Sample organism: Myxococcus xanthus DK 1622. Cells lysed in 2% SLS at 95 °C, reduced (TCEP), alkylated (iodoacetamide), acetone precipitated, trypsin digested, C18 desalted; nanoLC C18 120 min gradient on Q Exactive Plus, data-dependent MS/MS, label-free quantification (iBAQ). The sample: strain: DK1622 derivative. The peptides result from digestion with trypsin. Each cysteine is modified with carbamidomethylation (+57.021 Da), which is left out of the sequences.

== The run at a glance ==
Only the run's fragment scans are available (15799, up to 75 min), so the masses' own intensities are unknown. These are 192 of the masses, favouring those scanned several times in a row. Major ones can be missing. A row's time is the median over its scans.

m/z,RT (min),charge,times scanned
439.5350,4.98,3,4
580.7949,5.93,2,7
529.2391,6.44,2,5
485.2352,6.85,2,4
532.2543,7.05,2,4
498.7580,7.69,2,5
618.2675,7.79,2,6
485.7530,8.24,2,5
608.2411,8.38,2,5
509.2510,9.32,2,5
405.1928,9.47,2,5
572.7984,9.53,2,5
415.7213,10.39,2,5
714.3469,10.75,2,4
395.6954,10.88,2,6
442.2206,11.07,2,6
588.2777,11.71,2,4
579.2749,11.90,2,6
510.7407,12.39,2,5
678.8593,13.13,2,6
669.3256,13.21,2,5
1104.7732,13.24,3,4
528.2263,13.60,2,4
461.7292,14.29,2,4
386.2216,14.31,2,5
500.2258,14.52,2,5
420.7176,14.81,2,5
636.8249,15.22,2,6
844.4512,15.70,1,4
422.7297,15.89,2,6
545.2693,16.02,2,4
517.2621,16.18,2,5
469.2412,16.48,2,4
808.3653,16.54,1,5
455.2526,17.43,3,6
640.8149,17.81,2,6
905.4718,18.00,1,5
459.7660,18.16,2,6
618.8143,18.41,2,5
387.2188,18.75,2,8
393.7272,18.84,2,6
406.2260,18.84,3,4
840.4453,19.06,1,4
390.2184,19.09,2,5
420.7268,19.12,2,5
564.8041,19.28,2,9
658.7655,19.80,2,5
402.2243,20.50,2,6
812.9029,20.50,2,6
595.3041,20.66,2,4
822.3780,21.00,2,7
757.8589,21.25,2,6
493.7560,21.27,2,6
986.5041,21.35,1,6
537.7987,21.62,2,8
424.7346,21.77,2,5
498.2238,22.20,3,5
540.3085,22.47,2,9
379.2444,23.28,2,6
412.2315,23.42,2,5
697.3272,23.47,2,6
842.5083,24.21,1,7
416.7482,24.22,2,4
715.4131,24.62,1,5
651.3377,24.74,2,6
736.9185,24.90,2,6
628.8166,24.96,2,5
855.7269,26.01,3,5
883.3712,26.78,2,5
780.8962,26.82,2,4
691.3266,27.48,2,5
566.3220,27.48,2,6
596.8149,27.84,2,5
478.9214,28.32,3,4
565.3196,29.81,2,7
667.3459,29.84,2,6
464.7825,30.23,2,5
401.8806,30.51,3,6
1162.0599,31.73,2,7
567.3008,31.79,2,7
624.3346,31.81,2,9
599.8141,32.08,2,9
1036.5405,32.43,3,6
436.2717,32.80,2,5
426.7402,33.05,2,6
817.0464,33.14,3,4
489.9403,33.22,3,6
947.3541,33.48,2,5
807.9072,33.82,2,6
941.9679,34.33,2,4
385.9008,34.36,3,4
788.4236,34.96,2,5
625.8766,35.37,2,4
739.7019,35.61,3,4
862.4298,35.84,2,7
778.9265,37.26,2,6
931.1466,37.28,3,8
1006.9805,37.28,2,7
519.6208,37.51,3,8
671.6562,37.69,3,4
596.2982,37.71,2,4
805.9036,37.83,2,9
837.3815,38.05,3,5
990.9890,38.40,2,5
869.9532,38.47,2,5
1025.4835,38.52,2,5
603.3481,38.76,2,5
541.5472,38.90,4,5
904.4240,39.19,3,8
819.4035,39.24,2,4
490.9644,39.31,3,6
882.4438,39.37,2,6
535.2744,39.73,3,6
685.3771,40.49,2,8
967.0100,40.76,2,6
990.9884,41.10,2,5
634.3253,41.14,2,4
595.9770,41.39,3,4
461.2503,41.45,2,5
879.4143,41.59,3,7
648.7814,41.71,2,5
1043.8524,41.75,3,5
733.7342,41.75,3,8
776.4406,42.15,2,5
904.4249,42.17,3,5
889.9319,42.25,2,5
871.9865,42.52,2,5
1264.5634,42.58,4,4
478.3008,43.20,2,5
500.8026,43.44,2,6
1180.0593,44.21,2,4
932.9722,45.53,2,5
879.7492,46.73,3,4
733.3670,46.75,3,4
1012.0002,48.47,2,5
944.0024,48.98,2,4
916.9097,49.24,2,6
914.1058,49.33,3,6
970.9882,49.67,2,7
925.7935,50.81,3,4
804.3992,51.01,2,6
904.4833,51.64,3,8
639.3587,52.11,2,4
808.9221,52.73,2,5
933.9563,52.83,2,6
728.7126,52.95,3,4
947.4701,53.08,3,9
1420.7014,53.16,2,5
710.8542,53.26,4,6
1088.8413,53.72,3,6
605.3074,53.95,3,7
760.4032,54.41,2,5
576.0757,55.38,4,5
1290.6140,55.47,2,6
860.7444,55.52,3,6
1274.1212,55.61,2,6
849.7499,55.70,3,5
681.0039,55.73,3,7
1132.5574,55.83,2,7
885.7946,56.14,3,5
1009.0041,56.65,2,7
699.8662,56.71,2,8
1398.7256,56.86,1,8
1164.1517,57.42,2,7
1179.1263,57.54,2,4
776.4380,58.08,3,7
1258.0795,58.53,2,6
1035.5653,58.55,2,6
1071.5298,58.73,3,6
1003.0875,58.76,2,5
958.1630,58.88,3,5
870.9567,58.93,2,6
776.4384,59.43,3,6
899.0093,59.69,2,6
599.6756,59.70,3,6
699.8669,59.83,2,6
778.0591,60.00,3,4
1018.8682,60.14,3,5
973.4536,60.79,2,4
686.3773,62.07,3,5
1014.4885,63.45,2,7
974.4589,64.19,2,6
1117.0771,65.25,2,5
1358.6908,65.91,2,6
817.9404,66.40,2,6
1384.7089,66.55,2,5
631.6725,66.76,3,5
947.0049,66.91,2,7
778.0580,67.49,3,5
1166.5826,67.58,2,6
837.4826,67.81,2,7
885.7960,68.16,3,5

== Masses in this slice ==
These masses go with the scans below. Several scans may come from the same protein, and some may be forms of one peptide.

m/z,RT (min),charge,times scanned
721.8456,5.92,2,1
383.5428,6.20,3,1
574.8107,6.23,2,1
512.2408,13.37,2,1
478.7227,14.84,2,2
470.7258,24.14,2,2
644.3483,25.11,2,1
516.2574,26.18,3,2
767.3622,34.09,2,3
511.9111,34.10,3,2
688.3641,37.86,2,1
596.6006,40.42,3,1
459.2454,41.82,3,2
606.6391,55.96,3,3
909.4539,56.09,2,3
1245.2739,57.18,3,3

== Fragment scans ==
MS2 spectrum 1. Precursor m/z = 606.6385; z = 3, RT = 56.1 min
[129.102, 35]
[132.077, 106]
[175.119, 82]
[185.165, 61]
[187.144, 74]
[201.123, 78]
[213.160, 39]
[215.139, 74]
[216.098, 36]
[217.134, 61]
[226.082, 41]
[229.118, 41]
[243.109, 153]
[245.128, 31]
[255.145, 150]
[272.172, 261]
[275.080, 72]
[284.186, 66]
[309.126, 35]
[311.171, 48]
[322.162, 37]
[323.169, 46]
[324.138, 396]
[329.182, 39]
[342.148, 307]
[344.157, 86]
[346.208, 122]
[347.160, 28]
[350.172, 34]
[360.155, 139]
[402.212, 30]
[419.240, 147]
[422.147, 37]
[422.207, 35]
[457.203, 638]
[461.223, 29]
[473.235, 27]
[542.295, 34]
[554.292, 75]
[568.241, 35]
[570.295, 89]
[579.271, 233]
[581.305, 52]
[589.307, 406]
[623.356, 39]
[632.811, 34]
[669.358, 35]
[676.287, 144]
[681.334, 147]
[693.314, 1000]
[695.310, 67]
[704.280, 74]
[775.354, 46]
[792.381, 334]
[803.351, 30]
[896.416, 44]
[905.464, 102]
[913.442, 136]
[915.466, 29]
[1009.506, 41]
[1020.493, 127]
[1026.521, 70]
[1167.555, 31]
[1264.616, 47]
Proposed peptide: ITNQPPFDLVNCFPR
Match confidence: 99%
Fragment ions: [(175.119, "y1"), (272.172, "y2"), (419.240, "y3"), (579.271, "y4"), (693.314, "y5"), (347.160, "y5(2+)"), (792.381, "y6"), (905.464, "y7"), (1020.493, "y8"), (1167.555, "y9"), (1264.616, "y10"), (632.811, "y10(2+)"), (681.334, "y11(2+)"), (215.139, "b2"), (329.182, "b3"), (554.292, "b5"), (913.442, "b8"), (1026.521, "b9"), (255.145, "y2-NH3"), (402.212, "y3-NH3"), (676.287, "y5-NH3"), (775.354, "y6-NH3"), (311.171, "b3-H2O"), (896.416, "b8-NH3"), (1009.506, "b9-NH3"), (187.144, "a2"), (185.165, "internal-LV-CO"), (201.123, "internal-DL-CO"), (213.160, "internal-LV"), (216.098, "internal-TN"), (217.134, "internal-PF-CO"), (229.118, "internal-DL"), (243.109, "internal-NQ"), (245.128, "internal-PF"), (275.080, "internal-NC"), (323.169, "internal-QPP"), (344.157, "internal-TNQ"), (360.155, "internal-PFD"), (422.147, "internal-NCF"), (570.295, "internal-PPFDL"), (669.358, "internal-PPFDLV")]

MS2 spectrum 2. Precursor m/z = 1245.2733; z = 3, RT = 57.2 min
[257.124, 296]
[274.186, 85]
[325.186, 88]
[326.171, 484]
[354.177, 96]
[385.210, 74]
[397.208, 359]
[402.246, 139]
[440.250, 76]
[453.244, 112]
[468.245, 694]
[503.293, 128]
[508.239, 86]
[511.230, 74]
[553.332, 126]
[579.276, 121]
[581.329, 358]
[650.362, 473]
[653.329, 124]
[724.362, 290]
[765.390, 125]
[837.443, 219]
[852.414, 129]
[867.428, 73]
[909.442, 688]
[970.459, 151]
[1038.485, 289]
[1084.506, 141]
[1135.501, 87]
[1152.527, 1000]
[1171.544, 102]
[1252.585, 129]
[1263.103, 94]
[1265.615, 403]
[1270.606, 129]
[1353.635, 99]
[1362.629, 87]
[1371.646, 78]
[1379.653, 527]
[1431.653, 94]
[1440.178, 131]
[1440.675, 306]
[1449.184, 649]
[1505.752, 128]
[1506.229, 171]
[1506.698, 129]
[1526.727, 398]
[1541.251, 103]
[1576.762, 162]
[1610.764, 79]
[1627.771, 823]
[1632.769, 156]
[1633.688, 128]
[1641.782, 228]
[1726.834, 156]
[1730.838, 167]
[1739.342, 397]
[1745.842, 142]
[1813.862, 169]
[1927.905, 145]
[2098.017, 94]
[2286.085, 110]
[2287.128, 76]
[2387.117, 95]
Proposed peptide: GAQPVEAAIPFEHTTSGLNSVTFNINEGSDFTGAVR
Match confidence: 99%
Fragment ions: [(274.186, "y2"), (402.246, "y4"), (503.293, "y5"), (650.362, "y6"), (765.390, "y7"), (852.414, "y8"), (909.442, "y9"), (1038.485, "y10"), (1152.527, "y11"), (1265.615, "y12"), (1379.653, "y13"), (1526.727, "y14"), (1627.771, "y15"), (1726.834, "y16"), (1813.862, "y17"), (1927.905, "y18"), (2098.017, "y20"), (2286.085, "y22"), (2387.117, "y23"), (1449.184, "y27(2+)"), (1541.251, "y29(2+)"), (1576.762, "y30(2+)"), (1739.342, "y33(2+)"), (257.124, "b3"), (354.177, "b4"), (453.244, "b5"), (653.329, "b7"), (724.362, "b8"), (837.443, "b9"), (1730.838, "b34(2+)"), (511.230, "y10-NH3(2+)"), (1135.501, "y11-NH3"), (1362.629, "y13-NH3"), (1610.764, "y15-NH3"), (1084.506, "y21-NH3(2+)"), (1440.178, "y27-H2O(2+)"), (1440.675, "y27-NH3(2+)"), (1632.769, "y31-NH3(2+)"), (325.186, "internal-QPV"), (326.171, "internal-PVE"), (385.210, "internal-EAAI"), (397.208, "internal-PVEA"), (468.245, "internal-PVEAA"), (581.329, "internal-PVEAAI")]

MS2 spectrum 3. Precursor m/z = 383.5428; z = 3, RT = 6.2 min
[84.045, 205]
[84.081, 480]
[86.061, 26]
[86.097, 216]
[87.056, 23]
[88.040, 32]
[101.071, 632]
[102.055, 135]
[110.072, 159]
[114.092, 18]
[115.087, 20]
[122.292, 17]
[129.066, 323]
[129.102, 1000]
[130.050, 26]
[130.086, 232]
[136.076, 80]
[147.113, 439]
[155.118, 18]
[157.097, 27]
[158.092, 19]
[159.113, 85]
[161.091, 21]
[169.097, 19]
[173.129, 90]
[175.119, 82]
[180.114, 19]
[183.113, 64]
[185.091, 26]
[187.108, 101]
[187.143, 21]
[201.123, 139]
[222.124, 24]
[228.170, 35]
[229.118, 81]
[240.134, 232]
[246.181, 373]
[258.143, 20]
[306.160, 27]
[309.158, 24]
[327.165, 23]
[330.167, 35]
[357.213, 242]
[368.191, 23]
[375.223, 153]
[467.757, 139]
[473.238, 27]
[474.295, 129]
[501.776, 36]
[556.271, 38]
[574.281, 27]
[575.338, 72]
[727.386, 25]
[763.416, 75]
Proposed peptide: GAEKSTTVEVK
Match confidence: 99%
Fragment ions: [(147.113, "y1"), (246.181, "y2"), (375.223, "y3"), (474.295, "y4"), (575.338, "y5"), (763.416, "y7"), (129.066, "b2"), (473.238, "b5"), (574.281, "b6"), (129.102, "y1-H2O"), (130.086, "y1-NH3"), (228.170, "y2-H2O"), (357.213, "y3-H2O"), (501.776, "y9-H2O(2+)"), (368.191, "b4-H2O"), (185.091, "b4-NH3(2+)"), (556.271, "b6-H2O"), (101.071, "a2"), (173.129, "internal-TV-CO"), (183.113, "internal-TV-H2O"), (201.123, "internal-TV"), (229.118, "internal-VE"), (240.134, "internal-EK-H2O"), (258.143, "internal-EK"), (330.167, "internal-TVE"), (84.045, "Imm-E-H2O"), (84.081, "Imm-K-NH3"), (102.055, "Imm-E")]

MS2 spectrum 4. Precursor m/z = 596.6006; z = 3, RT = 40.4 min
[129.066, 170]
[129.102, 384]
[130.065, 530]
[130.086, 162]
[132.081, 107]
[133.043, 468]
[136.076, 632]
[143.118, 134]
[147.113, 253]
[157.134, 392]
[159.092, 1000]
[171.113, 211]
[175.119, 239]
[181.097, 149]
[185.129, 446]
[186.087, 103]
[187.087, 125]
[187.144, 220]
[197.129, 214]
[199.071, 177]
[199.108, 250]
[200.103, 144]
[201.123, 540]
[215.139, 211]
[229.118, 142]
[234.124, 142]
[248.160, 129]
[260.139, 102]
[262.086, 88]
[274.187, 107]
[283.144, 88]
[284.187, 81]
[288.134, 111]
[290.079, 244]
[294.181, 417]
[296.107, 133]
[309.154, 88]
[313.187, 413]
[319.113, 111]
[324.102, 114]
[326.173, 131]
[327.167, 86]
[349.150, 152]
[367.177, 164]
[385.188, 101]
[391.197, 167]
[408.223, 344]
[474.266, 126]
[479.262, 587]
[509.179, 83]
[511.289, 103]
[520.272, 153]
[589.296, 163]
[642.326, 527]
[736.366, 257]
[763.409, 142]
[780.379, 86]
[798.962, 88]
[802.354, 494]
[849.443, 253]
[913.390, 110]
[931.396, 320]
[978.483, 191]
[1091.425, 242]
Proposed peptide: LAQPTWCECYANFK
Match confidence: 99%
Fragment ions: [(147.113, "y1"), (294.181, "y2"), (408.223, "y3"), (479.262, "y4"), (642.326, "y5"), (802.354, "y6"), (931.396, "y7"), (1091.425, "y8"), (185.129, "b2"), (313.187, "b3"), (511.289, "b5"), (129.102, "y1-H2O"), (130.086, "y1-NH3"), (391.197, "y3-NH3"), (913.390, "y7-H2O"), (157.134, "a2"), (171.113, "internal-PT-CO"), (181.097, "internal-PT-H2O"), (186.087, "internal-AN"), (199.108, "internal-PT"), (200.103, "internal-AQ"), (260.139, "internal-TW-CO"), (262.086, "internal-CE-CO"), (288.134, "internal-TW"), (290.079, "internal-CE"), (296.107, "internal-CY-CO"), (309.154, "internal-QPT-H2O"), (324.102, "internal-CY"), (327.167, "internal-QPT"), (349.150, "internal-YAN"), (367.177, "internal-PTW-H2O"), (385.188, "internal-PTW"), (509.179, "internal-CYAN"), (133.043, "Imm-C(cam)"), (136.076, "Imm-Y"), (159.092, "Imm-W")]

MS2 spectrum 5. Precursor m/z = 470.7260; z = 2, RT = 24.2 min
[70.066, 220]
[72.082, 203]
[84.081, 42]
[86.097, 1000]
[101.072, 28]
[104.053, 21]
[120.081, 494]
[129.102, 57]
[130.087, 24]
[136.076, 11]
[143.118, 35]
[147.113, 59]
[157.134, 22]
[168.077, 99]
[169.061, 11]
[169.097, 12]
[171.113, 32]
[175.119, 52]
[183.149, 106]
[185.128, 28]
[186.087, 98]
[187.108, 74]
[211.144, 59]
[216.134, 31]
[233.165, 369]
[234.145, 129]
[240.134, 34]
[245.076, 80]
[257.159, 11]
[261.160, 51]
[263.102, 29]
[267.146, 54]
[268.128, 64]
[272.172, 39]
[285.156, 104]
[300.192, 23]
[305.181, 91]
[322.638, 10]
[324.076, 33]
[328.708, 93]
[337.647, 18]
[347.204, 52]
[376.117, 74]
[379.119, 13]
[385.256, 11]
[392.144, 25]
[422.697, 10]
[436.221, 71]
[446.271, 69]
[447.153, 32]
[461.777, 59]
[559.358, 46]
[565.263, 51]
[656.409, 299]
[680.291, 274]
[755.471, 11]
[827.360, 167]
Proposed peptide: LFDEMASK
Match confidence: 99%
Fragment ions: [(147.113, "y1"), (234.145, "y2"), (305.181, "y3"), (436.221, "y4"), (565.263, "y5"), (680.291, "y6"), (827.360, "y7"), (261.160, "b2"), (129.102, "y1-H2O"), (130.087, "y1-NH3"), (216.134, "y2-H2O"), (233.165, "a2"), (245.076, "internal-DE"), (263.102, "internal-FD"), (376.117, "internal-DEM"), (392.144, "internal-FDE"), (447.153, "internal-DEMA"), (84.081, "Imm-K-NH3"), (86.097, "Imm-L/I"), (104.053, "Imm-M"), (120.081, "Imm-F")]
Likely co-fragmented peptide: QGVPLVATR, 2+, precursor 470.78. Ions: y1 175.119, b2 186.087, b3 285.156, y3 347.204, y4 446.271, y5 559.358, y6 656.409, y7 755.471

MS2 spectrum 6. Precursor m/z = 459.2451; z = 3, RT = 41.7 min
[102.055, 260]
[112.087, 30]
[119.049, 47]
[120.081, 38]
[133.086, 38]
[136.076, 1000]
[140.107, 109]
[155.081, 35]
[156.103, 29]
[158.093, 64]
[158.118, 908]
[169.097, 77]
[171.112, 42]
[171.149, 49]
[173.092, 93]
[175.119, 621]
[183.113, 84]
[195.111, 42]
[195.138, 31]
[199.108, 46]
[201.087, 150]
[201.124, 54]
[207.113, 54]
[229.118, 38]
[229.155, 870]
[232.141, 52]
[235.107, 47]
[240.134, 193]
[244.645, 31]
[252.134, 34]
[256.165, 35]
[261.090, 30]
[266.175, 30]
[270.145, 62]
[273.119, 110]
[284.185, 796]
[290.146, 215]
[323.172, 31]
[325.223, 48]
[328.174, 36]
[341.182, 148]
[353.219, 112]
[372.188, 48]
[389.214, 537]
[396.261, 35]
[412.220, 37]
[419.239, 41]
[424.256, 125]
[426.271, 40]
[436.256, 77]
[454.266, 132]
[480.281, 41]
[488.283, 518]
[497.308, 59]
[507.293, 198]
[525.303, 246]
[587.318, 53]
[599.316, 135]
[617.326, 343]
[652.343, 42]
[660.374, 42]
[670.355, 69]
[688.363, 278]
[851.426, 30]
Proposed peptide: TPAALAYAEVVDR
Match confidence: 99%
Fragment ions: [(175.119, "y1"), (290.146, "y2"), (389.214, "y3"), (195.111, "y3(2+)"), (488.283, "y4"), (244.645, "y4(2+)"), (617.326, "y5"), (851.426, "y7"), (199.108, "b2"), (270.145, "b3"), (341.182, "b4"), (454.266, "b5"), (525.303, "b6"), (688.363, "b7"), (158.093, "y1-NH3"), (273.119, "y2-NH3"), (372.188, "y3-NH3"), (599.316, "y5-H2O"), (252.134, "b3-H2O"), (323.172, "b4-H2O"), (436.256, "b5-H2O"), (507.293, "b6-H2O"), (670.355, "b7-H2O"), (171.112, "a2"), (426.271, "a5"), (497.308, "a6"), (660.374, "a7"), (169.097, "internal-PA"), (173.092, "internal-AE-CO"), (201.087, "internal-AE"), (201.124, "internal-EV-CO"), (207.113, "internal-AY-CO"), (229.118, "internal-EV"), (235.107, "internal-AY"), (240.134, "internal-PAA"), (256.165, "internal-AAL"), (353.219, "internal-PAAL"), (424.256, "internal-PAALA"), (587.318, "internal-PAALAY"), (102.055, "Imm-E"), (112.087, "Imm-R-NH3"), (136.076, "Imm-Y")]

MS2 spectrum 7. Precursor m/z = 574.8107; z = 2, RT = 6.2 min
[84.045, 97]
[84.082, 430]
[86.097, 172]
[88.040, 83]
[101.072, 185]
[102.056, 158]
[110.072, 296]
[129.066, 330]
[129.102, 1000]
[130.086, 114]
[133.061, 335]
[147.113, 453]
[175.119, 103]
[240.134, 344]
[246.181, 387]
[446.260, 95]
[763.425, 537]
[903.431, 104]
The same neutral mass as scan 3, at another charge and at about the same time. Recurring here: that scan's b2, y1, y2 and y7.
Proposed peptide: GAEKSTTVEVK
Match confidence: 99%
Fragment ions: [(147.113, "y1"), (246.181, "y2"), (763.425, "y7"), (446.260, "y8(2+)"), (129.066, "b2"), (903.431, "b9"), (129.102, "y1-H2O"), (130.086, "y1-NH3"), (101.072, "a2"), (84.045, "Imm-E-H2O"), (84.082, "Imm-K-NH3"), (102.056, "Imm-E")]

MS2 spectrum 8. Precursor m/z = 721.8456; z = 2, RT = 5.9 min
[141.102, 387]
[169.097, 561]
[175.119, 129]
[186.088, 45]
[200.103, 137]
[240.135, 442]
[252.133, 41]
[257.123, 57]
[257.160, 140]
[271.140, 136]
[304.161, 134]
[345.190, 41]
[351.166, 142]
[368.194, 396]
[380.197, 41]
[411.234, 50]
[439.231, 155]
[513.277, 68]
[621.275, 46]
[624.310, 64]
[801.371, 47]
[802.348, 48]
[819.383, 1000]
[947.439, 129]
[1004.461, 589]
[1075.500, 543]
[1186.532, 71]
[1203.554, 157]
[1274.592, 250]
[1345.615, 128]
Proposed peptide: PAAQAGQPTSTEER
Match confidence: 99%
Fragment ions: [(175.119, "y1"), (304.161, "y2"), (621.275, "y5"), (819.383, "y7"), (947.439, "y8"), (1004.461, "y9"), (1075.500, "y10"), (1203.554, "y11"), (1274.592, "y12"), (1345.615, "y13"), (169.097, "b2"), (240.135, "b3"), (368.194, "b4"), (439.231, "b5"), (624.310, "b7"), (801.371, "y7-H2O"), (802.348, "y7-NH3"), (1186.532, "y11-NH3"), (351.166, "b4-NH3"), (141.102, "a2"), (411.234, "a5"), (186.088, "internal-GQ"), (200.103, "internal-AQ"), (257.123, "internal-QAG"), (271.140, "internal-AAQ")]

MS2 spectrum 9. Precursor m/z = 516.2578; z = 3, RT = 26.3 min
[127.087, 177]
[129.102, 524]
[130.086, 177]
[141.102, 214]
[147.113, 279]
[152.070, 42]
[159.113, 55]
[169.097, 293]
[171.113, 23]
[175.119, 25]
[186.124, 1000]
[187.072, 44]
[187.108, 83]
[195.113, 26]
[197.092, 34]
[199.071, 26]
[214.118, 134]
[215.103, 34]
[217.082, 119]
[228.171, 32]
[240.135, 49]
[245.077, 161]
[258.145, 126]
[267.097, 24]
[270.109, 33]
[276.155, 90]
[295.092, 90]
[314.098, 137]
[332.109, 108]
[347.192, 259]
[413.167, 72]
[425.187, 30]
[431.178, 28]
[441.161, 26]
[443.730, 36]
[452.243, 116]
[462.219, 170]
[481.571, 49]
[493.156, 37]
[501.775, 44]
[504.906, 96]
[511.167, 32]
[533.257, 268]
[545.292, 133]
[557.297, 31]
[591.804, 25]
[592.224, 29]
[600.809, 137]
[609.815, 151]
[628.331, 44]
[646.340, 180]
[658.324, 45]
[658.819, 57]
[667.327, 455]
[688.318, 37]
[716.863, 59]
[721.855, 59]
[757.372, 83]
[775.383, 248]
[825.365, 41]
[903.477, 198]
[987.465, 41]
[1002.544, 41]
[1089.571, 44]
Proposed peptide: NVDESVKELADAEK
Match confidence: 99%
Fragment ions: [(147.113, "y1"), (276.155, "y2"), (347.192, "y3"), (462.219, "y4"), (533.257, "y5"), (646.340, "y6"), (775.383, "y7"), (903.477, "y8"), (452.243, "y8(2+)"), (1002.544, "y9"), (501.775, "y9(2+)"), (1089.571, "y10"), (545.292, "y10(2+)"), (609.815, "y11(2+)"), (667.327, "y12(2+)"), (716.863, "y13(2+)"), (214.118, "b2"), (129.102, "y1-H2O"), (130.086, "y1-NH3"), (258.145, "y2-H2O"), (628.331, "y6-H2O"), (757.372, "y7-H2O"), (443.730, "y8-NH3(2+)"), (600.809, "y11-H2O(2+)"), (658.324, "y12-H2O(2+)"), (658.819, "y12-NH3(2+)"), (197.092, "b2-NH3"), (441.161, "b4-NH3"), (186.124, "a2"), (159.113, "internal-SV-CO"), (169.097, "internal-SV-H2O"), (187.072, "internal-AD"), (187.108, "internal-SV"), (199.071, "internal-ES-H2O"), (215.103, "internal-VD"), (217.082, "internal-ES"), (228.171, "internal-VK"), (245.077, "internal-DE"), (314.098, "internal-DES-H2O"), (332.109, "internal-DES"), (431.178, "internal-VDES")]

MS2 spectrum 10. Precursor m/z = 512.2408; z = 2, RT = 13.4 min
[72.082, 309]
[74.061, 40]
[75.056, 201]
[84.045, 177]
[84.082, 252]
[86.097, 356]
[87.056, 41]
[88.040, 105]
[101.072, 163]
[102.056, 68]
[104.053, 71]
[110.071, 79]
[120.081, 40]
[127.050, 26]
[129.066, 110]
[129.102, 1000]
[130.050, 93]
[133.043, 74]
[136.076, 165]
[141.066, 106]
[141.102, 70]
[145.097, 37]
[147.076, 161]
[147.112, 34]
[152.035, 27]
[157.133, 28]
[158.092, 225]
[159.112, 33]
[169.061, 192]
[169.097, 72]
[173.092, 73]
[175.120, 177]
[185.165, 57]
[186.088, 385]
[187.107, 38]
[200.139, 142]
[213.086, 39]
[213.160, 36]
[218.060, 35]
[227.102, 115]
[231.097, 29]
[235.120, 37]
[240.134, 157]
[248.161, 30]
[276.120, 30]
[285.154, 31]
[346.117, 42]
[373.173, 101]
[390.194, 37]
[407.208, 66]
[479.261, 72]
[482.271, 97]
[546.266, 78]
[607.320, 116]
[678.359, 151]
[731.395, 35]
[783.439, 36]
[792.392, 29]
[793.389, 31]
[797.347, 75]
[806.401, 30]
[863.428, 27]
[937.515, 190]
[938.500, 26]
Proposed peptide: CGQASITMR
Match confidence: 99%
Fragment ions: [(175.120, "y1"), (407.208, "y3"), (607.320, "y5"), (678.359, "y6"), (863.428, "y8"), (218.060, "b2"), (346.117, "b3"), (158.092, "y1-NH3"), (133.043, "a1"), (74.061, "Imm-T"), (84.045, "Imm-Q-NH3"), (86.097, "Imm-L/I"), (101.072, "Imm-Q"), (104.053, "Imm-M")]
Likely co-fragmented peptide: GQVLAKPGSITPHTK, 3+, precursor 511.96. Ions: y1 147.112, b2 186.088, y2 248.161, b3 285.154, y4 482.271, y7 783.439, y9 937.515

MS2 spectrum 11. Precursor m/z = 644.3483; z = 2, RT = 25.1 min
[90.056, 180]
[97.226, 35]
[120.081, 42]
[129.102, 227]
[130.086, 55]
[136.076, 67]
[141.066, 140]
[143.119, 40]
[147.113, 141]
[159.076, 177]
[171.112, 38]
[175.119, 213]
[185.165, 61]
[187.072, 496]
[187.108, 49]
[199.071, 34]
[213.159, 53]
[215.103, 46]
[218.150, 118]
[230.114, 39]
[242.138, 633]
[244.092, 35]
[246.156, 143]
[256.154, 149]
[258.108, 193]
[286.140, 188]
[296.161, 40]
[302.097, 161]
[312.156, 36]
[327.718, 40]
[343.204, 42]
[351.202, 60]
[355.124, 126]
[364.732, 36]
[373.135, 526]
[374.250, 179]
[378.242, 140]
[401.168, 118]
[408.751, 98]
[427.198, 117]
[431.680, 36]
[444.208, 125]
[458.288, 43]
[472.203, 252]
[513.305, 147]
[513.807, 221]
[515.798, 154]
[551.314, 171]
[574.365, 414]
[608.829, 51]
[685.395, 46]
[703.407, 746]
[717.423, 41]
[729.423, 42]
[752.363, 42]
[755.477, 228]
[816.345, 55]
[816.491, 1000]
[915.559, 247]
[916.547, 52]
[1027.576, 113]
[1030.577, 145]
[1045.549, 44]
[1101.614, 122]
Proposed peptide: ADADVIESIKAR
Match confidence: 50%
Not ruled out: ADADVLESIKAR (confidence 50%)
Fragment ions, assuming the first: [(175.119, "y1"), (246.156, "y2"), (374.250, "y3"), (574.365, "y5"), (703.407, "y6"), (816.491, "y7"), (408.751, "y7(2+)"), (915.559, "y8"), (458.288, "y8(2+)"), (1030.577, "y9"), (515.798, "y9(2+)"), (1101.614, "y10"), (551.314, "y10(2+)"), (608.829, "y11(2+)"), (187.072, "b2"), (258.108, "b3"), (373.135, "b4"), (472.203, "b5"), (685.395, "y6-H2O"), (343.204, "y6-H2O(2+)"), (355.124, "b4-H2O"), (159.076, "a2"), (230.114, "a3"), (444.208, "a5"), (185.165, "internal-VI-CO"), (187.108, "internal-DV-CO"), (213.159, "internal-VI"), (215.103, "internal-DV"), (286.140, "internal-ADV"), (302.097, "internal-DAD"), (401.168, "internal-DADV")]

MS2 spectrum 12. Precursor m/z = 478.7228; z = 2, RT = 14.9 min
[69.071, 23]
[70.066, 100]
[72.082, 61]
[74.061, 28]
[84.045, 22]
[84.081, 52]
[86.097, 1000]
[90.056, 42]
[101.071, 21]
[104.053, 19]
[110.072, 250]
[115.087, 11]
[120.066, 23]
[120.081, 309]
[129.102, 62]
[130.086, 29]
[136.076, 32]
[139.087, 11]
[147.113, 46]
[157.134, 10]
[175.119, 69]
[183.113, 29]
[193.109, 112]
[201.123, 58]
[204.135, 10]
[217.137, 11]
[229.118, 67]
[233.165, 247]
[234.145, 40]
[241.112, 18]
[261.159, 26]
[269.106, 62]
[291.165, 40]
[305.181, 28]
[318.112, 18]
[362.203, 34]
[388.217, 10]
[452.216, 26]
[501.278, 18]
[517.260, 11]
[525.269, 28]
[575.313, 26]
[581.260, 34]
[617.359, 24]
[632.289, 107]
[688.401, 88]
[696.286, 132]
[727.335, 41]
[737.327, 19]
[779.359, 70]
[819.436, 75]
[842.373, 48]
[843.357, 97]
Relative to scan 5, the neutral mass is about 15.99 Da heavier. The peaks in common include that scan's b2, y1, y2 and y3. Moved by the same mass: scan 5's y4 to 452.216, y5 to 581.260, y6 to 696.286, y7 to 843.357.
Proposed peptide: LFDEM(+15.99)ASK
Match confidence: 85%
Not ruled out: LFDEMSSK (confidence 10%)
Fragment ions, assuming the first: [(147.113, "y1"), (234.145, "y2"), (305.181, "y3"), (452.216, "y4"), (581.260, "y5"), (696.286, "y6"), (843.357, "y7"), (261.159, "b2"), (129.102, "y1-H2O"), (130.086, "y1-NH3"), (388.217, "y4-CH4SO"), (517.260, "y5-CH4SO"), (632.289, "y6-CH4SO"), (779.359, "y7-CH4SO"), (233.165, "a2"), (84.045, "Imm-E-H2O"), (84.081, "Imm-K-NH3"), (86.097, "Imm-L/I"), (104.053, "Imm-M"), (120.081, "Imm-F")]

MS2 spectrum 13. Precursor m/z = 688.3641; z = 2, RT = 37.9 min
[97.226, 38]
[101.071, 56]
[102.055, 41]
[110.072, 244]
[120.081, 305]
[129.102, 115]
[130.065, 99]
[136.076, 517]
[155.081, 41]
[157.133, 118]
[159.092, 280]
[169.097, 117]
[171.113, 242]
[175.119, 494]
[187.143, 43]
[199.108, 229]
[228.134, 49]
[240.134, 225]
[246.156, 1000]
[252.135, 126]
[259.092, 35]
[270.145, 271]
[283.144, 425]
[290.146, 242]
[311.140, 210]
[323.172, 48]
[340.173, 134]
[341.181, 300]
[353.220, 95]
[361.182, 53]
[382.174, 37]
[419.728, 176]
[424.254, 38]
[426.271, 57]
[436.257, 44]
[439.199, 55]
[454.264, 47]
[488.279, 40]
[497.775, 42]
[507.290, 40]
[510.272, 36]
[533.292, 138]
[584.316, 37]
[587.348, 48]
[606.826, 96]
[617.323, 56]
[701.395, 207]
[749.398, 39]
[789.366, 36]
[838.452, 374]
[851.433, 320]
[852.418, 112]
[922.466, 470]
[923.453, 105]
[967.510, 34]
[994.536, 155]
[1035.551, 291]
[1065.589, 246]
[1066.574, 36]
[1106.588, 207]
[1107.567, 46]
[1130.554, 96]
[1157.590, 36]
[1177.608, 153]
The same neutral mass as scan 6, at another charge, but 4 min earlier. The peaks in common include scan 6's b3, b4, b5, y1, y2, y4, y5 and y7.
Proposed peptide: TPAALAYAEVVDR
Match confidence: 99%
Fragment ions: [(175.119, "y1"), (290.146, "y2"), (488.279, "y4"), (617.323, "y5"), (851.433, "y7"), (922.466, "y8"), (1035.551, "y9"), (1106.588, "y10"), (1177.608, "y11"), (199.108, "b2"), (270.145, "b3"), (341.181, "b4"), (454.264, "b5"), (252.135, "b3-H2O"), (323.172, "b4-H2O"), (436.257, "b5-H2O"), (507.290, "b6-H2O"), (171.113, "a2"), (426.271, "a5"), (169.097, "internal-PA"), (240.134, "internal-PAA"), (353.220, "internal-PAAL"), (424.254, "internal-PAALA"), (102.055, "Imm-E"), (136.076, "Imm-Y")]

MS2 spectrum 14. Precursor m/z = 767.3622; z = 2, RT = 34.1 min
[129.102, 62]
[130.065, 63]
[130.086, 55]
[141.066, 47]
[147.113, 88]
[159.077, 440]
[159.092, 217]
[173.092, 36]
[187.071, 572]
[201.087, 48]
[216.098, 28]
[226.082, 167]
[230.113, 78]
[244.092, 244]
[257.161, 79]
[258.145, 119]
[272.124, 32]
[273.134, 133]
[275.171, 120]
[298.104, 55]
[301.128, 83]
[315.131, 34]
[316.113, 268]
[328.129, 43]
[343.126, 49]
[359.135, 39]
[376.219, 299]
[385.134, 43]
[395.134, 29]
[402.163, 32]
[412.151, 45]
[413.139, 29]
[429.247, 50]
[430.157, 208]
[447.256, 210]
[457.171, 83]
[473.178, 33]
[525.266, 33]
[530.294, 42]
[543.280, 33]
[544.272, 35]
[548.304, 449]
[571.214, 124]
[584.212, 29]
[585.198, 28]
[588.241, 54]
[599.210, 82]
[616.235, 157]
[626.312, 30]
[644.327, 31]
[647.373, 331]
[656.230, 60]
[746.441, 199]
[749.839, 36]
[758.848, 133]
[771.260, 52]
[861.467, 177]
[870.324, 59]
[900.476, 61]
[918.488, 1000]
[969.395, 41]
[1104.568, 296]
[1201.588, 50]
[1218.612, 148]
Proposed peptide: DAENWGDVVTATQK
Match confidence: 99%
Fragment ions: [(147.113, "y1"), (275.171, "y2"), (376.219, "y3"), (447.256, "y4"), (548.304, "y5"), (647.373, "y6"), (746.441, "y7"), (861.467, "y8"), (918.488, "y9"), (1104.568, "y10"), (1218.612, "y11"), (187.071, "b2"), (316.113, "b3"), (430.157, "b4"), (616.235, "b5"), (129.102, "y1-H2O"), (130.086, "y1-NH3"), (257.161, "y2-H2O"), (258.145, "y2-NH3"), (429.247, "y4-H2O"), (530.294, "y5-H2O"), (900.476, "y9-H2O"), (544.272, "y10-NH3(2+)"), (1201.588, "y11-NH3"), (298.104, "b3-H2O"), (599.210, "b5-NH3"), (656.230, "b6-NH3"), (771.260, "b7-NH3"), (870.324, "b8-NH3"), (969.395, "b9-NH3"), (159.077, "a2"), (402.163, "a4"), (588.241, "a5"), (758.848, "precursor-NH3(2+)"), (173.092, "internal-TA"), (201.087, "internal-AE"), (216.098, "internal-EN-CO"), (226.082, "internal-EN-H2O"), (230.113, "internal-TQ"), (244.092, "internal-EN"), (272.124, "internal-GDV"), (273.134, "internal-NW-CO"), (301.128, "internal-NW"), (315.131, "internal-AEN"), (359.135, "internal-WGD"), (473.178, "internal-NWGD"), (159.092, "Imm-W")]

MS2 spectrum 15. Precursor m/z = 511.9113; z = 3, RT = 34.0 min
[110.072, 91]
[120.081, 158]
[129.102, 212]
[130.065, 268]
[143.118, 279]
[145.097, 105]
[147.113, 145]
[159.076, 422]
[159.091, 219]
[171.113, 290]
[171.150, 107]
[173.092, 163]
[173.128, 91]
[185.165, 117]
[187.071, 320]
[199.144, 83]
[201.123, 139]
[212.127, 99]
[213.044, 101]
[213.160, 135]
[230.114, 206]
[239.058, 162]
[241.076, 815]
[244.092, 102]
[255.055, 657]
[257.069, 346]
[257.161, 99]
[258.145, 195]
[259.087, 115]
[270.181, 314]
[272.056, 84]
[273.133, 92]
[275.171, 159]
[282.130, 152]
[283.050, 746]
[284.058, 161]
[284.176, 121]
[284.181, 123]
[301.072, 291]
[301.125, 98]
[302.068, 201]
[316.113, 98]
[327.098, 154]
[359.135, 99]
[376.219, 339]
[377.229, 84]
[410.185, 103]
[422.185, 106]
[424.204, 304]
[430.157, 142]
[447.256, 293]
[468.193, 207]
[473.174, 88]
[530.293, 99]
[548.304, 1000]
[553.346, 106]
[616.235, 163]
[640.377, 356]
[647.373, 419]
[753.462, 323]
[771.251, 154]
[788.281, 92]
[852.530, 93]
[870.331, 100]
Same neutral mass as scan 14, at another charge and at about the same time. Recurring here: that scan's b4, b5, y1, y2, y3, y4, y5 and y6.
Proposed peptide: DAENWGDVVTATQK
Match confidence: 99%
Fragment ions: [(147.113, "y1"), (275.171, "y2"), (376.219, "y3"), (447.256, "y4"), (548.304, "y5"), (647.373, "y6"), (187.071, "b2"), (316.113, "b3"), (430.157, "b4"), (616.235, "b5"), (788.281, "b7"), (129.102, "y1-H2O"), (257.161, "y2-H2O"), (258.145, "y2-NH3"), (530.293, "y5-H2O"), (771.251, "b7-NH3"), (870.331, "b8-NH3"), (159.076, "a2"), (359.135, "internal-WGD"), (473.174, "internal-NWGD"), (159.091, "Imm-W")]

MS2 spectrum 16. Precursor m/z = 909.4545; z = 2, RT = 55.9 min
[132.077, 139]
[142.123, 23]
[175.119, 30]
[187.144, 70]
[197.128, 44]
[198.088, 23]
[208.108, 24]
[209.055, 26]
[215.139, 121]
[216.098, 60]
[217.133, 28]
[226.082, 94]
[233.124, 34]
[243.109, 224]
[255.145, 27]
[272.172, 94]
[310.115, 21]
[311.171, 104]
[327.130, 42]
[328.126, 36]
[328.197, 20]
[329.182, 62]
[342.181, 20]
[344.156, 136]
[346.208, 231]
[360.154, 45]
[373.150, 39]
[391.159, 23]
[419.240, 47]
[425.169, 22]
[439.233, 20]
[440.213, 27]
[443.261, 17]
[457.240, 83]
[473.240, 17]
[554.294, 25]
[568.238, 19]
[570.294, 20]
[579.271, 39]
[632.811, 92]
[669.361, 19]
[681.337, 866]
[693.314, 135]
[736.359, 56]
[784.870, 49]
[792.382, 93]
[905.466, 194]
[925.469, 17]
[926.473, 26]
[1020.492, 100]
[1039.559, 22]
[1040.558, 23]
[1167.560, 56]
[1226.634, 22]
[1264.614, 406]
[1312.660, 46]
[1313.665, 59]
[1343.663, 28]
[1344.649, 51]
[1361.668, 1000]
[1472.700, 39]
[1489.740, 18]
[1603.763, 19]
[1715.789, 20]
Same neutral mass as scan 1, in a different charge state and at about the same time. Recurring here: scan 1's y5, y6, y7, y8, y9, y10, y10(2+) and y11(2+).
Proposed peptide: ITNQPPFDLVNCFPR
Match confidence: 99%
Fragment ions: [(175.119, "y1"), (272.172, "y2"), (419.240, "y3"), (579.271, "y4"), (693.314, "y5"), (792.382, "y6"), (905.466, "y7"), (1020.492, "y8"), (1167.560, "y9"), (1264.614, "y10"), (632.811, "y10(2+)"), (1361.668, "y11"), (681.337, "y11(2+)"), (1603.763, "y13"), (215.139, "b2"), (329.182, "b3"), (457.240, "b4"), (554.294, "b5"), (255.145, "y2-NH3"), (1343.663, "y11-H2O"), (1344.649, "y11-NH3"), (1472.700, "y12-NH3"), (736.359, "y12-H2O(2+)"), (197.128, "b2-H2O"), (311.171, "b3-H2O"), (439.233, "b4-H2O"), (440.213, "b4-NH3"), (187.144, "a2"), (198.088, "internal-TN-H2O"), (216.098, "internal-TN"), (243.109, "internal-NQ"), (342.181, "internal-PPF"), (344.156, "internal-TNQ"), (360.154, "internal-PFD"), (473.240, "internal-PFDL"), (570.294, "internal-PPFDL"), (669.361, "internal-PPFDLV")]

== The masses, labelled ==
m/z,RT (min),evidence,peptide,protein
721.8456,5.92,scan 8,PAAQAGQPTSTEER,Lipoprotein (Q1D2R6)
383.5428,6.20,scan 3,GAEKSTTVEVK,Lipoprotein (Q1D2R6)
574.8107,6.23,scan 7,GAEKSTTVEVK,Lipoprotein (Q1D2R6)
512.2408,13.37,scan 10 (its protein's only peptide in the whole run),CGQASITMR,DUF6484 domain-containing protein (Q1DAK1) (rests on one peptide)
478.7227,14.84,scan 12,LFDEM(+15.99)ASK,Lipoprotein (Q1D2R6)
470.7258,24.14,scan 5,LFDEMASK,Lipoprotein (Q1D2R6)
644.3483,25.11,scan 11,ADADVIESIKAR (I or L uncertain),Lipoprotein (Q1D2R6)
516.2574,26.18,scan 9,NVDESVKELADAEK,Lipoprotein (Q1D2R6)
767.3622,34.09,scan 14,DAENWGDVVTATQK,Lipoprotein (Q1D2R6)
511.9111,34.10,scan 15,DAENWGDVVTATQK,Lipoprotein (Q1D2R6)
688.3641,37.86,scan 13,TPAALAYAEVVDR,Lipoprotein (Q1D2R6)
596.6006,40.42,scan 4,LAQPTWCECYANFK,Lipoprotein (Q1D2R6)
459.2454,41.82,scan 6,TPAALAYAEVVDR,Lipoprotein (Q1D2R6)
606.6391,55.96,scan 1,ITNQPPFDLVNCFPR,Lipoprotein (Q1D2R6)
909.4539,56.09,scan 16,ITNQPPFDLVNCFPR,Lipoprotein (Q1D2R6)
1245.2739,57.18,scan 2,GAQPVEAAIPFEHTTSGLNSVTFNINEGSDFTGAVR,Lipoprotein (Q1D2R6)

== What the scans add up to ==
- Scans 1, 2, 3, 4, 5, 6, 7, 8, 9, 11, 12, 13, 14, 15 and 16: 10 peptides of Lipoprotein (MXAN_4900, Q1D2R6). These scans cover residues 22-35, 38-52, 87-97, 138-187, 292-304, 313-320, 327-338 and 356-383 of its 397 residues.